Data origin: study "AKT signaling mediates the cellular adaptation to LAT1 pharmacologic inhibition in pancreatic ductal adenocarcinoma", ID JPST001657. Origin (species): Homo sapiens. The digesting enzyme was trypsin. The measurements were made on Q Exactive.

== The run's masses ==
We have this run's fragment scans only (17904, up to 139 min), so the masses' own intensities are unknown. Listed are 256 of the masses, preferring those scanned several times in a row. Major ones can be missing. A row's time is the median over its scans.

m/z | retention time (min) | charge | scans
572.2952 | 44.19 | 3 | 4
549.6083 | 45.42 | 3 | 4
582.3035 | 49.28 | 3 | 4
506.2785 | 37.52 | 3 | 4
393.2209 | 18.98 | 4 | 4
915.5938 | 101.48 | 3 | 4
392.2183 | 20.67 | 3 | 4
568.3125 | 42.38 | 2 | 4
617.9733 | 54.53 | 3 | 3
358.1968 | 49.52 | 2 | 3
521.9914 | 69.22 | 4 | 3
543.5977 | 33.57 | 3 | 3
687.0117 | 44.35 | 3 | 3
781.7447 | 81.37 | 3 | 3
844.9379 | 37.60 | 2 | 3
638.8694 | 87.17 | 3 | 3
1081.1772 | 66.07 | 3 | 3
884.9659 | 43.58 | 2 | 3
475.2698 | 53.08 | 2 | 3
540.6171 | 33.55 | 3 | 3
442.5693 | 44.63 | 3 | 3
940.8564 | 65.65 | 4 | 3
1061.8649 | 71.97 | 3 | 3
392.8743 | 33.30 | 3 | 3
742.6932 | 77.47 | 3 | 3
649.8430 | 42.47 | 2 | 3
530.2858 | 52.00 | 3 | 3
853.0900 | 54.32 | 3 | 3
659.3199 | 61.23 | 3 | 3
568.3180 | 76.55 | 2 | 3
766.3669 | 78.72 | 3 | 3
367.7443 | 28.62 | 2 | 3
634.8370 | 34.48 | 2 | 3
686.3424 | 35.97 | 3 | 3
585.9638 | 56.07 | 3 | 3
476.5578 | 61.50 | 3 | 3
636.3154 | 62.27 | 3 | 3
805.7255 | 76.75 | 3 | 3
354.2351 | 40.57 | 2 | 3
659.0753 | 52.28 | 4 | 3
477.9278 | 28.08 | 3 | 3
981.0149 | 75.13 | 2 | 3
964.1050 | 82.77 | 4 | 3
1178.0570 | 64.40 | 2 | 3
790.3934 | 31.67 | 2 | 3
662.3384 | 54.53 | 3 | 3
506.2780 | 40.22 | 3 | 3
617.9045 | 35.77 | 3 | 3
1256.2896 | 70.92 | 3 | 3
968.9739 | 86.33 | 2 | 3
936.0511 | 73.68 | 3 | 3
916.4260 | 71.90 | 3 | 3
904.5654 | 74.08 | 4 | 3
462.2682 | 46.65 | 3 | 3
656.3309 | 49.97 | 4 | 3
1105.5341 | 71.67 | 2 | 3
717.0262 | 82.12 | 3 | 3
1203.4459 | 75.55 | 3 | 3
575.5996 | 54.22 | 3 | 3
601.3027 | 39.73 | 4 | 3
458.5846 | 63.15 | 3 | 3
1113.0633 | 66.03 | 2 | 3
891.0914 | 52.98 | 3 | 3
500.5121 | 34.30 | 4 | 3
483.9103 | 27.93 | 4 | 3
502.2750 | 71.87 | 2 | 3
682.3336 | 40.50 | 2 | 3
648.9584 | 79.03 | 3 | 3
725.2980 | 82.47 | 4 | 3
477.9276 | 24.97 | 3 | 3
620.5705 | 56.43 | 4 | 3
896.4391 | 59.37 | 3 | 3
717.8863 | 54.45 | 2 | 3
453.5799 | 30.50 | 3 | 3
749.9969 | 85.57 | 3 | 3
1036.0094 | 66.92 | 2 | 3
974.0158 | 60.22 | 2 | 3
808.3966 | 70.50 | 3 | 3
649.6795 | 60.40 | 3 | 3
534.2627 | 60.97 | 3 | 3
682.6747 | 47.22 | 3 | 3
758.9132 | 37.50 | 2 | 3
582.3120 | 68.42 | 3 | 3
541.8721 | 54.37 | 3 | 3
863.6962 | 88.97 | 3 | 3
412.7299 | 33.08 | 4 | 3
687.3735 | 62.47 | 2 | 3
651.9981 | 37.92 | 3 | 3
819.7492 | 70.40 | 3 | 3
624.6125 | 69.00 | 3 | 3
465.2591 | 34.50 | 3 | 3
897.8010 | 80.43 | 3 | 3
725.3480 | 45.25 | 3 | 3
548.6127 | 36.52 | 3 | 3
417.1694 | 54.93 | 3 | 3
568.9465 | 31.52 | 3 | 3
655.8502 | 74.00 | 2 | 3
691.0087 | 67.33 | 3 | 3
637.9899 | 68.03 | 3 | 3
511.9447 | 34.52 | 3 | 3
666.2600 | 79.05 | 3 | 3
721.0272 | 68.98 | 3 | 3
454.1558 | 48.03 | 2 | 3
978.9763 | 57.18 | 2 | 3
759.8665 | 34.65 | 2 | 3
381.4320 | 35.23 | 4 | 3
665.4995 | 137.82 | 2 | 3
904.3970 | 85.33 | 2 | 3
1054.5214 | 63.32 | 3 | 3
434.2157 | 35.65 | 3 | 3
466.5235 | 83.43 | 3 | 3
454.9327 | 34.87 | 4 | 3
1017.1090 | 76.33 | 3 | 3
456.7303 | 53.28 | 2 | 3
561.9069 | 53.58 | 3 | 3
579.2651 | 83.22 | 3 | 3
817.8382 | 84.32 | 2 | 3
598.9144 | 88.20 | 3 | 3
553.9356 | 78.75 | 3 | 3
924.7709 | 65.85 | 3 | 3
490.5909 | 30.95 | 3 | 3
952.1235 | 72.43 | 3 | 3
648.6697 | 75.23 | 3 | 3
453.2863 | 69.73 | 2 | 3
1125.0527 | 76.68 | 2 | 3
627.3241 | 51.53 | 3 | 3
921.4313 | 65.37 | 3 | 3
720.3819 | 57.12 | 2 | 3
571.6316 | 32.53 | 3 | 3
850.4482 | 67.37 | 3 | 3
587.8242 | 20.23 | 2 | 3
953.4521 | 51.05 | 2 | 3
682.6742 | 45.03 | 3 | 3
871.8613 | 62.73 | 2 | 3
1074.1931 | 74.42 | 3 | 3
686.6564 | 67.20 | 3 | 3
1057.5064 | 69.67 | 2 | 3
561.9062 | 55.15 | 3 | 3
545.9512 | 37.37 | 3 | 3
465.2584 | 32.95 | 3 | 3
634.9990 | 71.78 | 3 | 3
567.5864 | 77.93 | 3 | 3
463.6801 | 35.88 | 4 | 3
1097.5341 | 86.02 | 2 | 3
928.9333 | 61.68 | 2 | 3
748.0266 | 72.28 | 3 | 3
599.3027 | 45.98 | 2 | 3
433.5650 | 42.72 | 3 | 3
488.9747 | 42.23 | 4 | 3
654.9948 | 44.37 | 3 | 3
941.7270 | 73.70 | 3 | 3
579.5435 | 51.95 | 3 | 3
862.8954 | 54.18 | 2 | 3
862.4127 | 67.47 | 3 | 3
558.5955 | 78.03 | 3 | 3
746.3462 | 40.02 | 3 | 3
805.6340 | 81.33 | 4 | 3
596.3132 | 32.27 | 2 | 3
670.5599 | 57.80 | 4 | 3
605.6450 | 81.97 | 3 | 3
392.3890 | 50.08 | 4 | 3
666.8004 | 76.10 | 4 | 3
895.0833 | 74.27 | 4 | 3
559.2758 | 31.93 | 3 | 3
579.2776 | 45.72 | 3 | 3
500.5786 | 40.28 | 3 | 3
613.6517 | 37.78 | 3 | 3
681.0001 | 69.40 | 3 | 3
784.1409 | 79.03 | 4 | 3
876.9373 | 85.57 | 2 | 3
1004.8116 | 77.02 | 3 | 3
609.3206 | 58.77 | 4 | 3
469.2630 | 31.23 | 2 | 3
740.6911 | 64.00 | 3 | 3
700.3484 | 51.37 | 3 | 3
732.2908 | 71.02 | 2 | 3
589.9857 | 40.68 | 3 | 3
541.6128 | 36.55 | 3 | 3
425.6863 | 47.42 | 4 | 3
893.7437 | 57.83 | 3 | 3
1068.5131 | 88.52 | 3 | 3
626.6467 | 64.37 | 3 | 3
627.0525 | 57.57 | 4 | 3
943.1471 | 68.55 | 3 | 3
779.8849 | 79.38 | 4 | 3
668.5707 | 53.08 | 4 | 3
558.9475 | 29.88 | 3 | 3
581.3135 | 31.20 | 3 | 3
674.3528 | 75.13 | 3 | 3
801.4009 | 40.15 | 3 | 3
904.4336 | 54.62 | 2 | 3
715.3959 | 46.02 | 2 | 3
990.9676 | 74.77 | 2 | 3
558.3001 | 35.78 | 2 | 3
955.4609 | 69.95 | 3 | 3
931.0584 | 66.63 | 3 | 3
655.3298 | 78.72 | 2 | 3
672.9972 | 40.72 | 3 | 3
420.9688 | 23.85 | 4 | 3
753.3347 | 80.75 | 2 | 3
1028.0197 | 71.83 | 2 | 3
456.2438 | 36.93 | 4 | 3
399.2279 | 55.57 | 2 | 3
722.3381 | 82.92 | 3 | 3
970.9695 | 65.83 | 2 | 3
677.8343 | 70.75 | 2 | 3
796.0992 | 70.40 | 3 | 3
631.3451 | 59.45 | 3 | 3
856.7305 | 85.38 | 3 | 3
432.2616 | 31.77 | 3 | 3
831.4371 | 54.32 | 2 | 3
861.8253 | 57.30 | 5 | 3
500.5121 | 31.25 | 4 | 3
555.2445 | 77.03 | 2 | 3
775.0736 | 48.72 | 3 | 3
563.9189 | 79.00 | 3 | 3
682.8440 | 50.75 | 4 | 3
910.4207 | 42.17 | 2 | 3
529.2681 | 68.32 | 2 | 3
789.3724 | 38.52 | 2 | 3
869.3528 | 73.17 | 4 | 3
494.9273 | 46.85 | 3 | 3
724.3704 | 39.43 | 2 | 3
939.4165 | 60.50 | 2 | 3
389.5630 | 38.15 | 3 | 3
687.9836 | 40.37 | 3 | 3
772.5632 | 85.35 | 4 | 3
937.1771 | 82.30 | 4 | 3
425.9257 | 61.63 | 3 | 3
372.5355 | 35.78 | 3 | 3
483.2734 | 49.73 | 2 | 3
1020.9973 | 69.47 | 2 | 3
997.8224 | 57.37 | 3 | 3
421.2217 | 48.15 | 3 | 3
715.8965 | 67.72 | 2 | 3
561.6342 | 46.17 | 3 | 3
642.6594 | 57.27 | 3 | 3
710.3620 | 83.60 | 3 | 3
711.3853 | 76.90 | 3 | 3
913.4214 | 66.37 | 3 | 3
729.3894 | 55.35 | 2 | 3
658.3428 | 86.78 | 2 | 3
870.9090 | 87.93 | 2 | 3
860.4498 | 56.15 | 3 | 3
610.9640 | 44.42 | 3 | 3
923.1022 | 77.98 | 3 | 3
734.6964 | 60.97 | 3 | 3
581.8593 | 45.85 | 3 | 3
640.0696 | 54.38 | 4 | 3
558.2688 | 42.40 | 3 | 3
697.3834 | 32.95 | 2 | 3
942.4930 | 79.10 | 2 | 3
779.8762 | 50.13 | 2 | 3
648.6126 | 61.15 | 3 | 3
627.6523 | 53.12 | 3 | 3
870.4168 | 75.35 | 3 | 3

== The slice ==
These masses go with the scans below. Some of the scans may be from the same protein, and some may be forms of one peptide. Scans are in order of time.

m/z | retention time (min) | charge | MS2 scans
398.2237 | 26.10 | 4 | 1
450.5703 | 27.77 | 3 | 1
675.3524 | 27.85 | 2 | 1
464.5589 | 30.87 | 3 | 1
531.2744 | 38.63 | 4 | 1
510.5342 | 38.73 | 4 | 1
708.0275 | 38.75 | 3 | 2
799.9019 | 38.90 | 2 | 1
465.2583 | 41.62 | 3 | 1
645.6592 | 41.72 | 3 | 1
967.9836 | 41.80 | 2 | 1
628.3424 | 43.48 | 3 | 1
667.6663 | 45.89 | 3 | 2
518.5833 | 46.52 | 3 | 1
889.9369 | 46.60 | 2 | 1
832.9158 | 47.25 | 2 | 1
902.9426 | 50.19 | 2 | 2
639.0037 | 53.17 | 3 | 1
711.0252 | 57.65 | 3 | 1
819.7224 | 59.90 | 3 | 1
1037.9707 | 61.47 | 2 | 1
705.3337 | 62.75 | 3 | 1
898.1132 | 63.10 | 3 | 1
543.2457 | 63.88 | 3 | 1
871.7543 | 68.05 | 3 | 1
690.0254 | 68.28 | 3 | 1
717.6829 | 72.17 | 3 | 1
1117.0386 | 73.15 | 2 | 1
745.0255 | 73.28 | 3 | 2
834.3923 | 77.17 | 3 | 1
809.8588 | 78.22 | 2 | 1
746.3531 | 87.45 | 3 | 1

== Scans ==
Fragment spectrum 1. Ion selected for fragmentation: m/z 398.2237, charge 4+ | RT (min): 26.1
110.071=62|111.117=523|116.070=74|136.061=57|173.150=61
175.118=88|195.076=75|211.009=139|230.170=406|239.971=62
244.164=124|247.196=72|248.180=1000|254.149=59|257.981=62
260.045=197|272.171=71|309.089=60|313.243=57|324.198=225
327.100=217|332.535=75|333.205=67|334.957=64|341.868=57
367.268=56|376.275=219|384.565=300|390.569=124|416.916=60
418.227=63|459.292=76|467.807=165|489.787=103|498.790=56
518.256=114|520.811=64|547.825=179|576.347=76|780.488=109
Call: no reliable match

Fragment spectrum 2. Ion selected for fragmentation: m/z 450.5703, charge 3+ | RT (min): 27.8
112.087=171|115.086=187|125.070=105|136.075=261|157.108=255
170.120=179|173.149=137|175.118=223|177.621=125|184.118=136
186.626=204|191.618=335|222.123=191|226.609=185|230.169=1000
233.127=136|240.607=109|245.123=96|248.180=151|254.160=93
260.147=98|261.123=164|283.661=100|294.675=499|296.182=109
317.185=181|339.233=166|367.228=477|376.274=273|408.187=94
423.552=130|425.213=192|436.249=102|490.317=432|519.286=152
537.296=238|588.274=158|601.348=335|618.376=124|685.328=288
Call: [TMT6plex]-HST[Phospho]PQNK[TMT6plex]
Assignment confidence: likely
Could also be: [TMT6plex]-HS[Phospho]TPQNK[TMT6plex] (long shot)
Explained peaks (first sequence): 376.274 y1+; 490.317 y2+; 618.376 y3+; 367.228 b1+; 184.118 b1++; 601.348 y3-NH3+; 436.249 b2-H2O+; 537.296 b3-H3PO4+; 339.233 a1+; 230.169 whole tag

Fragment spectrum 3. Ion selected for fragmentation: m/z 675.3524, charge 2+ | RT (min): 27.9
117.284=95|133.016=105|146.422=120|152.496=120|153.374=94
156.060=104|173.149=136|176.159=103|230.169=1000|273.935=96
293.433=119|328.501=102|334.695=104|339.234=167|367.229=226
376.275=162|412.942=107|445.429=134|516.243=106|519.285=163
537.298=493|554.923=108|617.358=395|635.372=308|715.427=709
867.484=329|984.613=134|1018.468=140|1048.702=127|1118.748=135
Call: [TMT6plex]-HST[Phospho]PQNK[TMT6plex]
Assignment confidence: very likely
Could also be: [TMT6plex]-HS[Phospho]TPQNK[TMT6plex] (long shot)
Explained peaks (first sequence): 376.275 y1+; 715.427 y4+; 367.229 b1+; 537.298 b3-H3PO4+; 339.234 a1+; 230.169 whole tag

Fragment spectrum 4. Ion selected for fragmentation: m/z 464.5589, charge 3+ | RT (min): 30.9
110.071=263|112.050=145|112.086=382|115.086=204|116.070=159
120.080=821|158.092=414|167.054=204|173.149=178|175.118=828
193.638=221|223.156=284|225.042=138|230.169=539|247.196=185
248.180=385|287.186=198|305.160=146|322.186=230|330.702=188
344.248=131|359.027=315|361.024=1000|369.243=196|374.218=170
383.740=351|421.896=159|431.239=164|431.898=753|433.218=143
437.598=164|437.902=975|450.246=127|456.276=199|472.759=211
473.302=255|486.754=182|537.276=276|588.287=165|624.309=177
Call: [TMT6plex]-RSQS[Phospho]SSQFR
Assignment confidence: very likely
Explained peaks: 175.118 y1+; 322.186 y2+; 450.246 y3+; 537.276 y4+; 624.309 y5+; 193.638 b1++; 473.302 b2+; 158.092 y1-NH3+; 305.160 y2-NH3+; 433.218 y3-NH3+; 456.276 b2-NH3+; 486.754 b7-H3PO4++; 431.898 precursor-H3PO4+++; 112.086 imm(R-NH3); 120.080 imm(F); 230.169 whole tag

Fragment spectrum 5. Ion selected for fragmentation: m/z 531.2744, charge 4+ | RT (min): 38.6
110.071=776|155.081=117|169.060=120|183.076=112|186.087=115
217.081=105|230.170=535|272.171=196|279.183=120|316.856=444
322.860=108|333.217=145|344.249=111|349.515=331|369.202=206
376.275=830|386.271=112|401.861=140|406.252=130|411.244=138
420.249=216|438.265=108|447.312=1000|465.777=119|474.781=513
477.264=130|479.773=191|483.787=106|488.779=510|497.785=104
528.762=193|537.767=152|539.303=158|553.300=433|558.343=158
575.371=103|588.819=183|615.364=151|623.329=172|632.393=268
Call: [TMT6plex]-RPLS[Phospho]SSHEASEGQAK[TMT6plex]
Assignment confidence: likely
Could also be: [TMT6plex]-RPLSSS[Phospho]HEASEGQAK[TMT6plex] (long shot); [TMT6plex]-RPLSS[Phospho]SHEASEGQAK[TMT6plex] (long shot)
Explained peaks (first sequence): 376.275 y1+; 447.312 y2+; 575.371 y3+; 632.393 y4+; 386.271 b1+; 537.767 b7++; 401.861 b8+++; 558.343 y3-NH3+; 615.364 y4-NH3+; 333.217 b4-H3PO4++; 420.249 b6-H3PO4++; 488.779 b7-H3PO4++; 528.762 b7-H2O++; 553.300 b8-H3PO4++; 588.819 b9-H3PO4++; 186.087 internal-GQ; 217.081 internal-SE; 110.071 imm(H); 230.170 whole tag

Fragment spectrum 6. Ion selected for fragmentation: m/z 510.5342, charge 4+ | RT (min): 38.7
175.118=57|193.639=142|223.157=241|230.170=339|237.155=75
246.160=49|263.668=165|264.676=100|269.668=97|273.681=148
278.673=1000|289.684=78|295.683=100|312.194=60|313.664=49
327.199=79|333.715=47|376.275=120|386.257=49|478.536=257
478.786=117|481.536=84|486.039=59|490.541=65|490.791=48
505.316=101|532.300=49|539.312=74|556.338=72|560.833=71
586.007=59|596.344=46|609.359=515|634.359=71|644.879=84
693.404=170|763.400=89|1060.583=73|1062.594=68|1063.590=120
Call: [TMT6plex]-RST[Phospho]PAPK[TMT6plex]EEEK[TMT6plex]
Assignment confidence: very likely
Explained peaks: 376.275 y1+; 505.316 y2+; 634.359 y3+; 763.400 y4+; 560.833 y5++; 609.359 y6++; 644.879 y7++; 693.404 y8++; 193.639 b1++; 237.155 b2++; 556.338 b3-H3PO4+; 278.673 b3-H3PO4++; 327.199 b4-H3PO4++; 486.039 precursor-H3PO4++++; 230.170 whole tag

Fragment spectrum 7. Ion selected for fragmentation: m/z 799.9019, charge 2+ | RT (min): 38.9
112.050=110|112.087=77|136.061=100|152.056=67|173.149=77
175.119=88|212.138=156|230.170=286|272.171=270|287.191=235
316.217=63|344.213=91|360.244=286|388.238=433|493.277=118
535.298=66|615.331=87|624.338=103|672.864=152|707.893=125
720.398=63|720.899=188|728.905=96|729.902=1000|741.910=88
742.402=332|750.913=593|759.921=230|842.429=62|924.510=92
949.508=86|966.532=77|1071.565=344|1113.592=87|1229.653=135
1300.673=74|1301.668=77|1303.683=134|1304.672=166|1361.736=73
Call: [TMT6plex]-GTPGGGGPRPPS[Phospho]PR
Assignment confidence: very likely
Explained peaks: 175.119 y1+; 272.171 y2+; 287.191 b1+; 388.238 b2+; 966.532 b9+; 535.298 y5-H3PO4+; 1113.592 y12-H3PO4+; 949.508 b9-NH3+; 1229.653 b12-H3PO4+; 615.331 b12-H3PO4++; 360.244 a2+; 750.913 precursor-H3PO4++; 112.087 imm(R-NH3); 230.170 whole tag

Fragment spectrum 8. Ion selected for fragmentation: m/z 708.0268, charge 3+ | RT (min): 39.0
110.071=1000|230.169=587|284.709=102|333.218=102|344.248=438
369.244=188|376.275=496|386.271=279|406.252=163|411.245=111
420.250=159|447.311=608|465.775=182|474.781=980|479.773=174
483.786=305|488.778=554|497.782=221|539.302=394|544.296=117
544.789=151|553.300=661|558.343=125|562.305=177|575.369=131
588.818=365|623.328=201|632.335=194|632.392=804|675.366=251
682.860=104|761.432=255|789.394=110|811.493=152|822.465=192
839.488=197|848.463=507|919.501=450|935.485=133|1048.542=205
Call: [TMT6plex]-RPLS[Phospho]SSHEASEGQAK[TMT6plex]
Assignment confidence: likely
Could also be: [TMT6plex]-RPLSSS[Phospho]HEASEGQAK[TMT6plex] (long shot); [TMT6plex]-RPLSS[Phospho]SHEASEGQAK[TMT6plex] (long shot)
Explained peaks (first sequence): 376.275 y1+; 447.311 y2+; 575.369 y3+; 632.392 y4+; 761.432 y5+; 848.463 y6+; 919.501 y7+; 1048.542 y8+; 386.271 b1+; 558.343 y3-NH3+; 333.218 b4-H3PO4++; 839.488 b6-H3PO4+; 420.250 b6-H3PO4++; 488.778 b7-H3PO4++; 553.300 b8-H3PO4++; 588.818 b9-H3PO4++; 632.335 b10-H3PO4++; 789.394 b13-H3PO4++; 675.366 precursor-H3PO4+++; 110.071 imm(H); 230.169 whole tag

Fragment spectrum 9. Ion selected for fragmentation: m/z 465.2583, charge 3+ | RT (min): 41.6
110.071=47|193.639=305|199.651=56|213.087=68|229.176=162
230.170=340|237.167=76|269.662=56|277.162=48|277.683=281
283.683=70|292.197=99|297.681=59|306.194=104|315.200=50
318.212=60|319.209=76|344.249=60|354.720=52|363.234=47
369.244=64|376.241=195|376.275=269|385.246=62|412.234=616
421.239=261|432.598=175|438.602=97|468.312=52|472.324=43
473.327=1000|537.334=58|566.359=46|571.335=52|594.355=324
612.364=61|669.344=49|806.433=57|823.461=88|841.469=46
Call: [TMT6plex]-MRASMDPK[TMT6plex]
Assignment confidence: very likely
Explained peaks: 376.275 y1+; 473.327 y2+; 237.167 y2++; 806.433 b5+; 571.335 y3-NH3+; 230.170 whole tag

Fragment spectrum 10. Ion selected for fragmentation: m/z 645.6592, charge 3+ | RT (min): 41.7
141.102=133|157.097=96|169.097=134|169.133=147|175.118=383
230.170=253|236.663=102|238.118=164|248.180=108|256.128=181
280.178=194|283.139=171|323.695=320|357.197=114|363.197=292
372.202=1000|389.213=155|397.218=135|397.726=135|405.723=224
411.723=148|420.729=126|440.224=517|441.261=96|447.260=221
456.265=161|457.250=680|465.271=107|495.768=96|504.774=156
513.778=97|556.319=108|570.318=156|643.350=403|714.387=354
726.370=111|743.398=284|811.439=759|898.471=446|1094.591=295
Call: [TMT6plex]-RNSSS[Phospho]PVSPASVPGQR
Assignment confidence: very likely
Could also be: [TMT6plex]-RNSS[Phospho]SPVSPASVPGQR (long shot)
Explained peaks (first sequence): 175.118 y1+; 457.250 y4+; 556.319 y5+; 643.350 y6+; 714.387 y7+; 811.439 y8+; 898.471 y9+; 1094.591 y11+; 440.224 y4-NH3+; 397.218 y8-H2O++; 726.370 y15-H3PO4++; 570.318 b3-NH3+; 743.398 b5-H3PO4+; 372.202 b5-H3PO4++; 420.729 b6-H3PO4++; 513.778 b8-H3PO4++; 141.102 internal-PA-CO; 169.097 internal-PA; 238.118 internal-SPA-H2O; 256.128 internal-SPA; 283.139 internal-PGQ; 230.170 whole tag

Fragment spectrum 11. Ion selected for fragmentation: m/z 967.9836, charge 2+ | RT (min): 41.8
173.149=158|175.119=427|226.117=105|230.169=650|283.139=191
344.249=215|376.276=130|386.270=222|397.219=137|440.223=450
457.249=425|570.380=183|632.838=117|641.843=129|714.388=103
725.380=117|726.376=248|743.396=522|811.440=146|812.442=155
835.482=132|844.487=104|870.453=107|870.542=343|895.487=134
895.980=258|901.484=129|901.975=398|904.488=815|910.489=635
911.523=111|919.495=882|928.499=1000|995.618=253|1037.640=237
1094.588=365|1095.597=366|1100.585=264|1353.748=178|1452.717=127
Same neutral mass as scan 10, at another charge and at about the same time. Recurring here: scan 10's y1+, y4+, y7+, y8+ and y11+.
Call: [TMT6plex]-RNSSS[Phospho]PVSPASVPGQR
Assignment confidence: very likely
Explained peaks: 175.119 y1+; 457.249 y4+; 714.388 y7+; 811.440 y8+; 1094.588 y11+; 386.270 b1+; 440.223 y4-NH3+; 397.219 y8-H2O++; 743.396 b5-H3PO4+; 283.139 internal-PGQ; 230.169 whole tag; 1095.597 y11+ isotope

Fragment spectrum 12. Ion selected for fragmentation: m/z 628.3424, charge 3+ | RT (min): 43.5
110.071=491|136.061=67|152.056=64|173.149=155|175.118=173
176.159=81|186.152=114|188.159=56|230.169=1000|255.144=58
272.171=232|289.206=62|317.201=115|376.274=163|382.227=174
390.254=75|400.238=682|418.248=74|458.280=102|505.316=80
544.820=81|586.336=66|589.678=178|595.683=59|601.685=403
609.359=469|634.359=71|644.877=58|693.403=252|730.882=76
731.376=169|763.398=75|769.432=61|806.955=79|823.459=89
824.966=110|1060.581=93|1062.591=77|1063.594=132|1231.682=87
Relative to scan 6, the neutral mass is about 156.10 Da lighter. The peaks in common include scan 6's y1+, y2+, y3+, y4+, y6++, y7++ and y8++.
Call: [TMT6plex]-ST[Phospho]PAPK[TMT6plex]EEEK[TMT6plex]
Assignment confidence: near certain
Explained peaks: 376.274 y1+; 505.316 y2+; 634.359 y3+; 763.398 y4+; 609.359 y6++; 644.877 y7++; 693.403 y8++; 317.201 b1+; 400.238 b2-H3PO4+; 289.206 a1+; 595.683 precursor-H3PO4+++; 230.169 whole tag

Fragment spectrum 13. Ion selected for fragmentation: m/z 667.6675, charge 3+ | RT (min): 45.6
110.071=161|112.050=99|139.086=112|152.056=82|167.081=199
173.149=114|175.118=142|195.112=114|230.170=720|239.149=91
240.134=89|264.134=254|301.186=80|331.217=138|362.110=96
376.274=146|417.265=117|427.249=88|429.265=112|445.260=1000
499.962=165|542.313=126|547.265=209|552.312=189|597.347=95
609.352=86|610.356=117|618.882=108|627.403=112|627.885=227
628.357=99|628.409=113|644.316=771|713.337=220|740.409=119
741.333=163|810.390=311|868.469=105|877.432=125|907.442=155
Call: no peptide assigned

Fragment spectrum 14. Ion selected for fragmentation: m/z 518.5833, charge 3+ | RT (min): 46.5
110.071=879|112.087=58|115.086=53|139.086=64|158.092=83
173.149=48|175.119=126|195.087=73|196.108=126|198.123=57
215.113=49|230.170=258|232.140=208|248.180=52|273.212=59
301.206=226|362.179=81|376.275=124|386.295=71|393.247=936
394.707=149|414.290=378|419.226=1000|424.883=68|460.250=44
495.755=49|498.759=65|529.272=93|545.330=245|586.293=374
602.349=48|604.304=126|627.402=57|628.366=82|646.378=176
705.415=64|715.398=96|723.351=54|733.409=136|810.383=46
Call: [TMT6plex]-ALMTSHGS[Phospho]VEGR
Assignment confidence: near certain
Explained peaks: 175.119 y1+; 232.140 y2+; 460.250 y4+; 301.206 b1+; 414.290 b2+; 545.330 b3+; 646.378 b4+; 733.409 b5+; 158.092 y1-NH3+; 215.113 y2-NH3+; 529.272 y5-H3PO4+; 586.293 y6-H3PO4+; 723.351 y7-H3PO4+; 362.179 y7-H3PO4++; 810.383 y8-H3PO4+; 628.366 b4-H2O+; 715.398 b5-H2O+; 498.759 b8-H3PO4++; 273.212 a1+; 386.295 a2+; 705.415 a5+; 195.087 internal-HG; 110.071 imm(H); 112.087 imm(R-NH3); 230.170 whole tag

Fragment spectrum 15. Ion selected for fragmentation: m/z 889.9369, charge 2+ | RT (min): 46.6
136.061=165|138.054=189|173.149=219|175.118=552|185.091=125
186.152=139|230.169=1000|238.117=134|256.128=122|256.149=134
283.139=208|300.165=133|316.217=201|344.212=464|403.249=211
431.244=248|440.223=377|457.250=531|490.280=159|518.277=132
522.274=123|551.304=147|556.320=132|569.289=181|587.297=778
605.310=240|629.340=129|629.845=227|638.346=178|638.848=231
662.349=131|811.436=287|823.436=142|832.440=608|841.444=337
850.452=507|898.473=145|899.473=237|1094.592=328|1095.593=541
Compared with scan 11, this peptide measures about 156.09 Da lighter. Shared peaks include scan 11's y1+, y4+, y8+ and y11+.
Call: [TMT6plex]-NSSS[Phospho]PVSPASVPGQR
Assignment confidence: very likely
Explained peaks: 175.118 y1+; 457.250 y4+; 556.320 y5+; 811.436 y8+; 898.473 y9+; 1094.592 y11+; 344.212 b1+; 431.244 b2+; 518.277 b3+; 440.223 y4-NH3+; 587.297 b4-H3PO4+; 316.217 a1+; 403.249 a2+; 490.280 a3+; 185.091 internal-SP; 238.117 internal-SPA-H2O; 256.128 internal-SPA; 283.139 internal-PGQ; 230.169 whole tag

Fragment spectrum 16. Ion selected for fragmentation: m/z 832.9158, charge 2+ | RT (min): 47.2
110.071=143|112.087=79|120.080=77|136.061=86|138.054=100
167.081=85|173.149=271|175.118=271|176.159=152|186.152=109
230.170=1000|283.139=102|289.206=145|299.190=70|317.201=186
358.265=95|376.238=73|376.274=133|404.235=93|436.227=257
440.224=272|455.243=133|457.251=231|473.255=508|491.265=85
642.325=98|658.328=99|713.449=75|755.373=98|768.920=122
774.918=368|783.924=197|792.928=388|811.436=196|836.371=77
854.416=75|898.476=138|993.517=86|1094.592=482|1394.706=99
Compared with scan 15, this peptide measures about 114.04 Da lighter. The peaks in common include scan 15's y1+, y4+, y8+, y9+ and y11+. Moved by the same mass: scan 15's b2+ to 317.201 (b1+ here), b3+ to 404.235 (b2+ here).
Call: [TMT6plex]-SSS[Phospho]PVSPASVPGQR
Assignment confidence: near certain
Explained peaks: 175.118 y1+; 457.251 y4+; 811.436 y8+; 898.476 y9+; 1094.592 y11+; 317.201 b1+; 404.235 b2+; 440.224 y4-NH3+; 473.255 b3-H3PO4+; 836.371 b6-H2O+; 289.206 a1+; 376.238 a2+; 783.924 precursor-H3PO4++; 283.139 internal-PGQ; 112.087 imm(R-NH3); 230.170 whole tag

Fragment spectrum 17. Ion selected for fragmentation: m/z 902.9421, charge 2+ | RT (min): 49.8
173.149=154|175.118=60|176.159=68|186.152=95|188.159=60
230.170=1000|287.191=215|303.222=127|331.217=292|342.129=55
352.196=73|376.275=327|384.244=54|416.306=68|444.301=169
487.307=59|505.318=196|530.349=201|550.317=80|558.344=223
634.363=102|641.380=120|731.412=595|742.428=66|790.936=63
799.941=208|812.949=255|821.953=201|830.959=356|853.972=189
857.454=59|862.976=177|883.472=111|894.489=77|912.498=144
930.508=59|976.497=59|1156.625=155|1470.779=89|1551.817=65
Call: [TMT6plex]-TLNM[Oxidation]TTS[Phospho]PEEK[TMT6plex]
Assignment confidence: likely
Could also be: [TMT6plex]-TLNM[Oxidation]T[Phospho]TSPEEK[TMT6plex] (long shot); [TMT6plex]-TLNM[Oxidation]TT[Phospho]SPEEK[TMT6plex] (long shot)
Explained peaks (first sequence): 376.275 y1+; 505.318 y2+; 634.363 y3+; 731.412 y4+; 331.217 b1+; 444.301 b2+; 558.344 b3+; 487.307 y2-H2O+; 641.380 b4-CH4SO+; 742.428 b5-CH4SO+; 976.497 b7-H3PO4+; 303.222 a1+; 416.306 a2+; 530.349 a3+; 230.170 whole tag

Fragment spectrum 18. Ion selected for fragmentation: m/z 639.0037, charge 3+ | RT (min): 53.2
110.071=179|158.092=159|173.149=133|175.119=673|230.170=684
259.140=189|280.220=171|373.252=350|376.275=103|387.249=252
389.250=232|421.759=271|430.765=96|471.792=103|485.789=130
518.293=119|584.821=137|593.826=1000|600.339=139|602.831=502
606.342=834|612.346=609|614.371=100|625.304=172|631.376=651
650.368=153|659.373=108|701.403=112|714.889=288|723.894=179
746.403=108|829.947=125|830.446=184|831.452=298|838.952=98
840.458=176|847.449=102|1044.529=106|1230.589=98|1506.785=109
Call: [TMT6plex]-K[TMT6plex]GES[Phospho]QTDIEITR
Assignment confidence: near certain
Explained peaks: 175.119 y1+; 389.250 y3+; 518.293 y4+; 631.376 y5+; 746.403 y6+; 847.449 y7+; 387.249 b3++; 158.092 y1-NH3+; 259.140 y2-NH3+; 1044.529 y9-H3PO4+; 1230.589 y11-H3PO4+; 421.759 b4-H3PO4++; 485.789 b5-H3PO4++; 593.826 b7-H3PO4++; 650.368 b8-H3PO4++; 714.889 b9-H3PO4++; 606.342 precursor-H3PO4+++; 230.170 whole tag

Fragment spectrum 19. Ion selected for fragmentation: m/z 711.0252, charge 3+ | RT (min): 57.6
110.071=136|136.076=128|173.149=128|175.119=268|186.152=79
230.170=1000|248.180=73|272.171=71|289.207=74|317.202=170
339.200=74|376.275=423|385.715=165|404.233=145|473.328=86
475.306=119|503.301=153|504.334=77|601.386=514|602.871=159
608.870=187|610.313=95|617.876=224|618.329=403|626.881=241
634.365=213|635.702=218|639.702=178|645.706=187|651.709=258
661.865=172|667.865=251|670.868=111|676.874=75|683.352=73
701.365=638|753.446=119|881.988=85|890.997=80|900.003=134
Call: [TMT6plex]-SSVDT[Phospho]PPRLST[Phospho]PQK[TMT6plex]
Assignment confidence: likely
Could also be: [TMT6plex]-SSVDT[Phospho]PPRLS[Phospho]TPQK[TMT6plex] (long shot)
Explained peaks (first sequence): 376.275 y1+; 504.334 y2+; 601.386 y3+; 317.202 b1+; 404.233 b2+; 503.301 b3+; 618.329 b4+; 617.876 y9-H3PO4++; 701.365 b5-H3PO4+; 289.207 a1+; 475.306 a3+; 230.170 whole tag

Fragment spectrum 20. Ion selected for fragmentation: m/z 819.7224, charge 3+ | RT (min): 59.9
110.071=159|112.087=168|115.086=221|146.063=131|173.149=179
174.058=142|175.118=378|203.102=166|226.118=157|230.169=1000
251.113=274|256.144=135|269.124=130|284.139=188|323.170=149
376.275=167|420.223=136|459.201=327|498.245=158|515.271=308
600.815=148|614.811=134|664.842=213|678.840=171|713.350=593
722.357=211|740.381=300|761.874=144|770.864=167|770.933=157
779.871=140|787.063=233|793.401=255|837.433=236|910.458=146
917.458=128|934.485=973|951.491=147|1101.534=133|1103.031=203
Call: [Acetyl]-MERPEEGK[TMT6plex]QS[Phospho]PPPQPWGR
Assignment confidence: near certain
Explained peaks: 175.118 y1+; 515.271 y4+; 740.381 y6+; 837.433 y7+; 934.485 y8+; 174.058 b1+; 459.201 b3+; 614.811 b8++; 678.840 b9++; 498.245 y4-NH3+; 917.458 y8-NH3+; 713.350 b10-H3PO4++; 761.874 b11-H3PO4++; 146.063 a1+; 787.063 precursor-H3PO4+++; 226.118 internal-PQ; 256.144 internal-PW-CO; 284.139 internal-PW; 323.170 internal-PPQ; 420.223 internal-PPPQ; 112.087 imm(R-NH3); 230.169 whole tag

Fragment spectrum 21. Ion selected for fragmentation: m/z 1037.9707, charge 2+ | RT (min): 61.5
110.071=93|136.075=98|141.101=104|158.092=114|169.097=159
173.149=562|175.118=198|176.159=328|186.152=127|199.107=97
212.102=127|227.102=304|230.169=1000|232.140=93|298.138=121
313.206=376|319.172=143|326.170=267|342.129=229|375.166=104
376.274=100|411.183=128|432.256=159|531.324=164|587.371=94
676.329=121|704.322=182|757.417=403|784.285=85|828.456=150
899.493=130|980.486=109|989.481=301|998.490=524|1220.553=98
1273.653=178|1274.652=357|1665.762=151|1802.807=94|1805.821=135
Call: [TMT6plex]-T[Phospho]SC[Carbamidomethyl]GSPNYAAPEVISGR
Assignment confidence: very likely
Explained peaks: 175.118 y1+; 232.140 y2+; 319.172 y3+; 432.256 y4+; 531.324 y5+; 757.417 y7+; 828.456 y8+; 899.493 y9+; 1273.653 y12+; 411.183 b1+; 158.092 y1-NH3+; 704.322 b5-H3PO4+; 784.285 b5-H2O+; 1220.553 b10-H3PO4+; 298.138 internal-APE; 326.170 internal-PEV; 375.166 internal-PNY; 136.075 imm(Y); 230.169 whole tag

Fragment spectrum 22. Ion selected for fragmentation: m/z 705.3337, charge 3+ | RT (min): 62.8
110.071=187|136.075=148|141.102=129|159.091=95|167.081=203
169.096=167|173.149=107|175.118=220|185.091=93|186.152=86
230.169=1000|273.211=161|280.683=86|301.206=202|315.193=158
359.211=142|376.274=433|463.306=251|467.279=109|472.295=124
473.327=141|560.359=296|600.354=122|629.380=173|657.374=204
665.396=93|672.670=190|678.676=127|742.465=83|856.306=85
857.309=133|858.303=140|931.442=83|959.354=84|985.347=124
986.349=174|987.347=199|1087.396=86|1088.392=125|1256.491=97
Call: [TMT6plex]-EIQS[Phospho]TLEGDRGSGNWR
Assignment confidence: long shot
Could also be: [TMT6plex]-EIQSTLEGDRGS[Phospho]GNWR (long shot); [TMT6plex]-EIQST[Phospho]LEGDRGSGNWR (long shot)
Explained peaks (first sequence): 175.118 y1+; 359.211 b1+; 472.295 b2+; 600.354 b3+; 672.670 precursor-H3PO4+++; 159.091 imm(W); 230.169 whole tag

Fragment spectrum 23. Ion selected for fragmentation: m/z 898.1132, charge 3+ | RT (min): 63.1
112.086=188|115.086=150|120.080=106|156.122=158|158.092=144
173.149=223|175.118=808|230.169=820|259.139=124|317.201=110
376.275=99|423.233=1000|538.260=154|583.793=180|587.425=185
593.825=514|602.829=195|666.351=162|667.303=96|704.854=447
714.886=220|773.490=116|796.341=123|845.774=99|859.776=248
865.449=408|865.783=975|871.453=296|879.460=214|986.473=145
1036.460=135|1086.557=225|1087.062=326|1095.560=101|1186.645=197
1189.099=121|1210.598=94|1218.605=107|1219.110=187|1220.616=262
Call: [TMT6plex]-K[TMT6plex]GES[Phospho]QTDIEITREEDFTR
Assignment confidence: likely
Could also be: [TMT6plex]-K[TMT6plex]GESQT[Phospho]DIEITREEDFTR (long shot)
Explained peaks (first sequence): 175.118 y1+; 423.233 y3+; 538.260 y4+; 667.303 y5+; 796.341 y6+; 583.793 y9++; 704.854 y11++; 587.425 b1+; 773.490 b3+; 158.092 y1-NH3+; 259.139 y2-NH3+; 1036.460 y8-NH3+; 1186.645 b7-H3PO4+; 593.825 b7-H3PO4++; 714.886 b9-H3PO4++; 1086.557 b15-H3PO4++; 865.449 precursor-H3PO4+++; 112.086 imm(R-NH3); 120.080 imm(F); 230.169 whole tag; 865.783 precursor-H3PO4+++ isotope; 1087.062 b15-H3PO4++ isotope

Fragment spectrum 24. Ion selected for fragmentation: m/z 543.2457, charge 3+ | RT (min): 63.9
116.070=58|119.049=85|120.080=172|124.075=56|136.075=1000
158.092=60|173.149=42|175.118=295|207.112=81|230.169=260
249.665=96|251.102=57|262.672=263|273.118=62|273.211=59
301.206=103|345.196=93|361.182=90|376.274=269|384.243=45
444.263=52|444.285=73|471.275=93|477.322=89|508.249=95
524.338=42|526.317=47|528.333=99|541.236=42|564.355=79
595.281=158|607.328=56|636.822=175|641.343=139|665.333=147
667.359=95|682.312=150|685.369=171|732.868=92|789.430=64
Call: [TMT6plex]-AT[Phospho]SVDYSSFADR
Assignment confidence: likely
Could also be: [TMT6plex]-ATS[Phospho]VDYSSFADR (long shot)
Explained peaks (first sequence): 175.118 y1+; 361.182 y3+; 508.249 y4+; 595.281 y5+; 682.312 y6+; 301.206 b1+; 158.092 y1-NH3+; 273.118 y2-NH3+; 384.243 b2-H3PO4+; 471.275 b3-H3PO4+; 685.369 b5-H3PO4+; 273.211 a1+; 251.102 internal-YS; 120.080 imm(F); 136.075 imm(Y); 230.169 whole tag

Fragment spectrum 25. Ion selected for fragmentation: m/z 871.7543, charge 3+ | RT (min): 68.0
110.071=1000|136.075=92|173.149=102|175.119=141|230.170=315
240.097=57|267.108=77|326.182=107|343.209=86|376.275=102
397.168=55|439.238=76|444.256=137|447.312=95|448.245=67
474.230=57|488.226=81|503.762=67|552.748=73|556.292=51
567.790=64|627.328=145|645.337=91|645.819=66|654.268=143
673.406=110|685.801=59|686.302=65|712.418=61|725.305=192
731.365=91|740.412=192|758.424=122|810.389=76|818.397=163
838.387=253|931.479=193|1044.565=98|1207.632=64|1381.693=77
Call: [TMT6plex]-S[Phospho]QEALHEQSSYILSSAETPAR
Assignment confidence: near certain
Explained peaks: 175.119 y1+; 343.209 y3+; 444.256 y4+; 731.365 y7+; 818.397 y8+; 931.479 y9+; 1044.565 y10+; 1207.632 y11+; 1381.693 y13+; 397.168 b1+; 654.268 b3+; 725.305 b4+; 838.387 b5+; 488.226 b6++; 552.748 b7++; 326.182 y3-NH3+; 556.292 b3-H3PO4+; 627.328 b4-H3PO4+; 740.412 b5-H3PO4+; 439.238 b6-H3PO4++; 503.762 b7-H3PO4++; 567.790 b8-H3PO4++; 810.389 a5+; 267.108 internal-HE; 110.071 imm(H); 136.075 imm(Y); 230.170 whole tag

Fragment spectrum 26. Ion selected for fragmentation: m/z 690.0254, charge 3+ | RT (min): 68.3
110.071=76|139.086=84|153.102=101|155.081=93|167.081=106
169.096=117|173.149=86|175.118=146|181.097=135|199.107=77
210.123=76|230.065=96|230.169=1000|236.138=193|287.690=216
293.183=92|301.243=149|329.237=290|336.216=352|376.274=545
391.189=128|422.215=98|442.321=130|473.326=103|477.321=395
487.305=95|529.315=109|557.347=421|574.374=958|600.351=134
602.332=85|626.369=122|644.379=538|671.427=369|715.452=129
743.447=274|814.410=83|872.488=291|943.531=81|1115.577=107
Call: [TMT6plex]-VLDSVEAGDTT[Phospho]PPTK[TMT6plex]
Assignment confidence: toss-up
Could also be: [TMT6plex]-VLDSVEAGDT[Phospho]TPPTK[TMT6plex] (toss-up)
Explained peaks (first sequence): 376.274 y1+; 477.321 y2+; 574.374 y3+; 287.690 y3++; 671.427 y4+; 336.216 y4++; 329.237 b1+; 442.321 b2+; 557.347 b3+; 644.379 b4+; 743.447 b5+; 872.488 b6+; 943.531 b7+; 1115.577 b9+; 626.369 b4-H2O+; 301.243 a1+; 715.452 a5+; 181.097 internal-PT-H2O; 199.107 internal-PT; 230.169 whole tag

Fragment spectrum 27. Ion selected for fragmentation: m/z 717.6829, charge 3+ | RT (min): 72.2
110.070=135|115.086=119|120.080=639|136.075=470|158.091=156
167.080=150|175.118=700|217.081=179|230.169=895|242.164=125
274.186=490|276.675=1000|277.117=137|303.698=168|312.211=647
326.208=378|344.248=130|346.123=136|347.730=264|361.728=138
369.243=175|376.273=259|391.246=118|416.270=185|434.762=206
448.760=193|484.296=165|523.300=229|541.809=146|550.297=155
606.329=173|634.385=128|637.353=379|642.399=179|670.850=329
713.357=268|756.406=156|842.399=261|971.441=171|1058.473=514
Call: [TMT6plex]-RPS[Phospho]VASSVSEEYFEVR
Assignment confidence: near certain
Explained peaks: 175.118 y1+; 274.186 y2+; 550.297 y4+; 713.357 y5+; 842.399 y6+; 971.441 y7+; 1058.473 y8+; 242.164 b2++; 158.091 y1-NH3+; 276.675 b3-H3PO4++; 326.208 b4-H3PO4++; 361.728 b5-H3PO4++; 448.760 b7-H3PO4++; 541.809 b9-H3PO4++; 606.329 b10-H3PO4++; 670.850 b11-H3PO4++; 217.081 internal-SE; 277.117 internal-FE; 346.123 internal-SEE; 120.080 imm(F); 136.075 imm(Y); 230.169 whole tag

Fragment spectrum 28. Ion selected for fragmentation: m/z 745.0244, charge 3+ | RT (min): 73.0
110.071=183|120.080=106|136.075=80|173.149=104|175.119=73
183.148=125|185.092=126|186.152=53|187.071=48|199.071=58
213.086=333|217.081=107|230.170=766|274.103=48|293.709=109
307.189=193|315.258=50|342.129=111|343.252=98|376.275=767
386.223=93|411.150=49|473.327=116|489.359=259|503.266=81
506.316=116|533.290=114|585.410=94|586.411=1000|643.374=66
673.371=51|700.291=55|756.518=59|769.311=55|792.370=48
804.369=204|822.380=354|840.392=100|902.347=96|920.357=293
Call: [TMT6plex]-SS[Phospho]FSSDPDESEGIPLK[TMT6plex]
Assignment confidence: toss-up
Could also be: [TMT6plex]-S[Phospho]SFSSDPDESEGIPLK[TMT6plex] (long shot)
Explained peaks (first sequence): 376.275 y1+; 489.359 y2+; 586.411 y3+; 293.709 y3++; 756.518 y5+; 920.357 b6+; 386.223 b2-H3PO4+; 533.290 b3-H3PO4+; 700.291 b4-H2O+; 822.380 b6-H3PO4+; 902.347 b6-H2O+; 185.092 internal-DP-CO; 187.071 internal-EG; 199.071 internal-ES-H2O; 213.086 internal-DP; 217.081 internal-ES; 274.103 internal-SEG; 342.129 internal-PDE; 120.080 imm(F); 230.170 whole tag

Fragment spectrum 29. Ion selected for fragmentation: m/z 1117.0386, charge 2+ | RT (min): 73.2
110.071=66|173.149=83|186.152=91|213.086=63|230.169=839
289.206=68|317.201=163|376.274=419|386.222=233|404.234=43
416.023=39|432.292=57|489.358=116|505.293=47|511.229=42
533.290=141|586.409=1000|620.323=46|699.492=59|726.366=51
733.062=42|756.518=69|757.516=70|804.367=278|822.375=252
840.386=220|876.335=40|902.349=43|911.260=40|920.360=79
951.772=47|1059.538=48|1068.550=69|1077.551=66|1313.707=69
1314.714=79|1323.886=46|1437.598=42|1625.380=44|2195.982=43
Call: [TMT6plex]-SSFS[Phospho]SDPDESEGIPLK[TMT6plex]
Assignment confidence: likely
Could also be: [TMT6plex]-SS[Phospho]FSSDPDESEGIPLK[TMT6plex] (long shot); [TMT6plex]-SSFSS[Phospho]DPDESEGIPLK[TMT6plex] (long shot)
Explained peaks (first sequence): 376.274 y1+; 489.358 y2+; 586.409 y3+; 699.492 y4+; 756.518 y5+; 1313.707 y10+; 317.201 b1+; 404.234 b2+; 920.360 b6+; 386.222 b2-H2O+; 533.290 b3-H2O+; 620.323 b4-H3PO4+; 822.375 b6-H3PO4+; 902.349 b6-H2O+; 289.206 a1+; 213.086 internal-DP; 230.169 whole tag; 1314.714 y10+ isotope

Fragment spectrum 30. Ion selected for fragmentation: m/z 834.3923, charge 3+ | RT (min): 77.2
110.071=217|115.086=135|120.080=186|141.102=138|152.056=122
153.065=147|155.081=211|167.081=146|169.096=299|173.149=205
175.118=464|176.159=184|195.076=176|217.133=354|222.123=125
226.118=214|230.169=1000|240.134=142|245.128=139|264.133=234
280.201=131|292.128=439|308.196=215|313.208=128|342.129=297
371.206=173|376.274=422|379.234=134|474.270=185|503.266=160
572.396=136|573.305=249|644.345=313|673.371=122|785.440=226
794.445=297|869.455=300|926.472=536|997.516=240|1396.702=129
Call: [Acetyl]-ST[Phospho]PPLAASGMAPGPFAGPQAQQAAR
Assignment confidence: toss-up
Could also be: [Acetyl]-S[Phospho]TPPLAASGMAPGPFAGPQAQQAAR (long shot); [Acetyl]-STPPLAAS[Phospho]GMAPGPFAGPQAQQAAR (long shot)
Explained peaks (first sequence): 175.118 y1+; 573.305 y5+; 644.345 y6+; 869.455 y8+; 926.472 y9+; 997.516 y10+; 226.118 internal-APG; 308.196 internal-PPL; 379.234 internal-PPLA; 120.080 imm(F)

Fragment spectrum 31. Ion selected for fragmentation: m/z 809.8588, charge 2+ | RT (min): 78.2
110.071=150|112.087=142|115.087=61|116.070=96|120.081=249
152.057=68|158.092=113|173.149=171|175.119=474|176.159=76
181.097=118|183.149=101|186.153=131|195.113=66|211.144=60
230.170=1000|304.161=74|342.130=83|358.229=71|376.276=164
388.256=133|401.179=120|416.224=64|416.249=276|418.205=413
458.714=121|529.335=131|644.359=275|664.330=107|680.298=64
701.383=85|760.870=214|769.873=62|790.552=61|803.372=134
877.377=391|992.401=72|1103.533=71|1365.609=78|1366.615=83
Call: [TMT6plex]-WLDGAS[Phospho]FDNER
Assignment confidence: near certain
Explained peaks: 175.119 y1+; 304.161 y2+; 418.205 y3+; 680.298 y5+; 416.249 b1+; 529.335 b2+; 644.359 b3+; 701.383 b4+; 158.092 y1-NH3+; 401.179 y3-NH3+; 877.377 y8-H3PO4+; 992.401 y9-H3PO4+; 1103.533 b8-H3PO4+; 388.256 a1+; 760.870 precursor-H3PO4++; 112.087 imm(R-NH3); 120.081 imm(F); 230.170 whole tag

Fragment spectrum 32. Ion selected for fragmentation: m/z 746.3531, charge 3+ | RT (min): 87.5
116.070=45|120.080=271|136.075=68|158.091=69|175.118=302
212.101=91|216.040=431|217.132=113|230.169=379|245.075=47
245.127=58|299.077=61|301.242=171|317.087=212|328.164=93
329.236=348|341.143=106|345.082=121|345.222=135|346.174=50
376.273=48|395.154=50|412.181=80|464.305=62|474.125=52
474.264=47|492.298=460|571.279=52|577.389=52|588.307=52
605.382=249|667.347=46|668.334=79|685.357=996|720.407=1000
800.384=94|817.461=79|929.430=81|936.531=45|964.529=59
Call: [TMT6plex]-VYIDPFTY[Phospho]EDPNEAVR
Assignment confidence: toss-up
Could also be: [TMT6plex]-VYIDPFT[Phospho]YEDPNEAVR (toss-up)
Explained peaks (first sequence): 175.118 y1+; 345.222 y3+; 474.264 y4+; 588.307 y5+; 685.357 y6+; 800.384 y7+; 929.430 y8+; 329.236 b1+; 492.298 b2+; 605.382 b3+; 720.407 b4+; 817.461 b5+; 964.529 b6+; 158.091 y1-NH3+; 571.279 y5-NH3+; 667.347 y6-H2O+; 668.334 y6-NH3+; 301.242 a1+; 464.305 a2+; 577.389 a3+; 936.531 a6+; 212.101 internal-PN; 217.132 internal-PF-CO; 245.075 internal-ED; 245.127 internal-PF; 317.087 internal-TY[Phospho]-CO; 328.164 internal-PFT-H2O; 341.143 internal-PNE; 345.082 internal-TY[Phospho]; 346.174 internal-PFT; 412.181 internal-PNEA; 474.125 internal-TY[Phospho]E; 120.080 imm(F); 136.075 imm(Y); 216.040 imm(Y(ph)); 230.169 whole tag

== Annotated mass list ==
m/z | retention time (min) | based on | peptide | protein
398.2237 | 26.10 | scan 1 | no label | -
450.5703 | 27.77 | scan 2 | [TMT6plex]-HST[Phospho]PQNK[TMT6plex] (site uncertain) | DNTTIP2
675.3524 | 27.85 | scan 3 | [TMT6plex]-HST[Phospho]PQNK[TMT6plex] (site uncertain) | DNTTIP2
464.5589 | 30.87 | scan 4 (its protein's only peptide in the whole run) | [TMT6plex]-RSQS[Phospho]SSQFR | PPP2R5E (rests on one peptide)
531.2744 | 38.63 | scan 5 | [TMT6plex]-RPLS[Phospho]SSHEASEGQAK[TMT6plex] (site uncertain) | PHACTR4
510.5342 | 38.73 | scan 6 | [TMT6plex]-RST[Phospho]PAPK[TMT6plex]EEEK[TMT6plex] | UBR5
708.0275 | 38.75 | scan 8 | [TMT6plex]-RPLS[Phospho]SSHEASEGQAK[TMT6plex] (site uncertain) | PHACTR4
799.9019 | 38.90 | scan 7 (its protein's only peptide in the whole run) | [TMT6plex]-GTPGGGGPRPPS[Phospho]PR | MPLKIP (rests on one peptide)
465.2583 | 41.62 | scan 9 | [TMT6plex]-MRASMDPK[TMT6plex] | DNTTIP2
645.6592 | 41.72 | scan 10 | [TMT6plex]-RNSSS[Phospho]PVSPASVPGQR (site uncertain) | IRF2BPL
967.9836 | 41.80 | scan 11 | [TMT6plex]-RNSSS[Phospho]PVSPASVPGQR | IRF2BPL
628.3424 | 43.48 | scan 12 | [TMT6plex]-ST[Phospho]PAPK[TMT6plex]EEEK[TMT6plex] | UBR5
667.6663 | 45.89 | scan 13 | no label | -
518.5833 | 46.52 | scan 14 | [TMT6plex]-ALMTSHGS[Phospho]VEGR | ECT2
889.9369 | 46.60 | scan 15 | [TMT6plex]-NSSS[Phospho]PVSPASVPGQR | IRF2BPL
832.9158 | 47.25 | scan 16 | [TMT6plex]-SSS[Phospho]PVSPASVPGQR | IRF2BPL
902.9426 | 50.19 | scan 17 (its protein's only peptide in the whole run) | [TMT6plex]-TLNM[Oxidation]TTS[Phospho]PEEK[TMT6plex] (site uncertain) | GMPS (rests on one peptide)
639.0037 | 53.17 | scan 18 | [TMT6plex]-K[TMT6plex]GES[Phospho]QTDIEITR | CCT3
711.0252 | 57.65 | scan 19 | [TMT6plex]-SSVDT[Phospho]PPRLST[Phospho]PQK[TMT6plex] (site uncertain) | MSL1
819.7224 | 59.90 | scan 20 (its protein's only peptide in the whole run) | [Acetyl]-MERPEEGK[TMT6plex]QS[Phospho]PPPQPWGR | CHFR (rests on one peptide)
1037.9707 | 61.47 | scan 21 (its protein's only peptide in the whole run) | [TMT6plex]-T[Phospho]SC[Carbamidomethyl]GSPNYAAPEVISGR | PRKAA1 (or a close relative) (rests on one peptide)
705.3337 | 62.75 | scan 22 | [TMT6plex]-EIQS[Phospho]TLEGDRGSGNWR (only a guess) | LLGL2, if the peptide is right
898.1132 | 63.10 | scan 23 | [TMT6plex]-K[TMT6plex]GES[Phospho]QTDIEITREEDFTR (site uncertain) | CCT3
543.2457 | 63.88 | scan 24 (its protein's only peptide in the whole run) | [TMT6plex]-AT[Phospho]SVDYSSFADR (site uncertain) | C2CD5 (rests on one peptide)
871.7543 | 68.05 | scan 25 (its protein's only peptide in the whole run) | [TMT6plex]-S[Phospho]QEALHEQSSYILSSAETPAR | USP40 (rests on one peptide)
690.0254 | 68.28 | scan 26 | [TMT6plex]-VLDSVEAGDTT[Phospho]PPTK[TMT6plex] (site uncertain) | PHACTR4
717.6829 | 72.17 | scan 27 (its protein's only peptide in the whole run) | [TMT6plex]-RPS[Phospho]VASSVSEEYFEVR | FAM83G (rests on one peptide)
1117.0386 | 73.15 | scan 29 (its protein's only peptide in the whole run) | [TMT6plex]-SSFS[Phospho]SDPDESEGIPLK[TMT6plex] (site uncertain) | MKI67 (rests on one peptide)
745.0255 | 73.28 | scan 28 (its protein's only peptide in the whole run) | [TMT6plex]-SS[Phospho]FSSDPDESEGIPLK[TMT6plex] (site uncertain) | MKI67 (rests on one peptide)
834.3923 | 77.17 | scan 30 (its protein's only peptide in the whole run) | [Acetyl]-ST[Phospho]PPLAASGMAPGPFAGPQAQQAAR (site uncertain) | MED30 (rests on one peptide)
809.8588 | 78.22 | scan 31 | [TMT6plex]-WLDGAS[Phospho]FDNER | UBR5
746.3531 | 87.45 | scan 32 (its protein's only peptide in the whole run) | [TMT6plex]-VYIDPFTY[Phospho]EDPNEAVR (site uncertain) | EPHB3 (or a close relative) (rests on one peptide)

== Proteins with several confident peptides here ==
- Scans 2, 3 and 9: 2 peptides of Deoxynucleotidyltransferase terminal-interacting protein 2 (DNTTIP2, Q5QJE6). These scans cover residues 339-345 and 666-673 of its 756 residues.
- Scans 5, 8 and 26: 2 peptides of Phosphatase and actin regulator 4 (PHACTR4, Q8IZ21). These scans cover residues 18-32 and 173-187 of its 702 residues.
- Scans 6, 12 and 31: 3 peptides of E3 ubiquitin-protein ligase UBR5 (UBR5, O95071). These scans cover residues 322-332 and 635-645 of its 2799 residues.
- Scans 10, 11, 15 and 16: 3 peptides of Probable E3 ubiquitin-protein ligase IRF2BPL (IRF2BPL, Q9H1B7). These scans cover residues 655-670 of its 796 residues.
- Scans 18 and 23: 2 peptides of T-complex protein 1 subunit gamma (CCT3, P49368). These scans cover residues 249-266 of its 545 residues.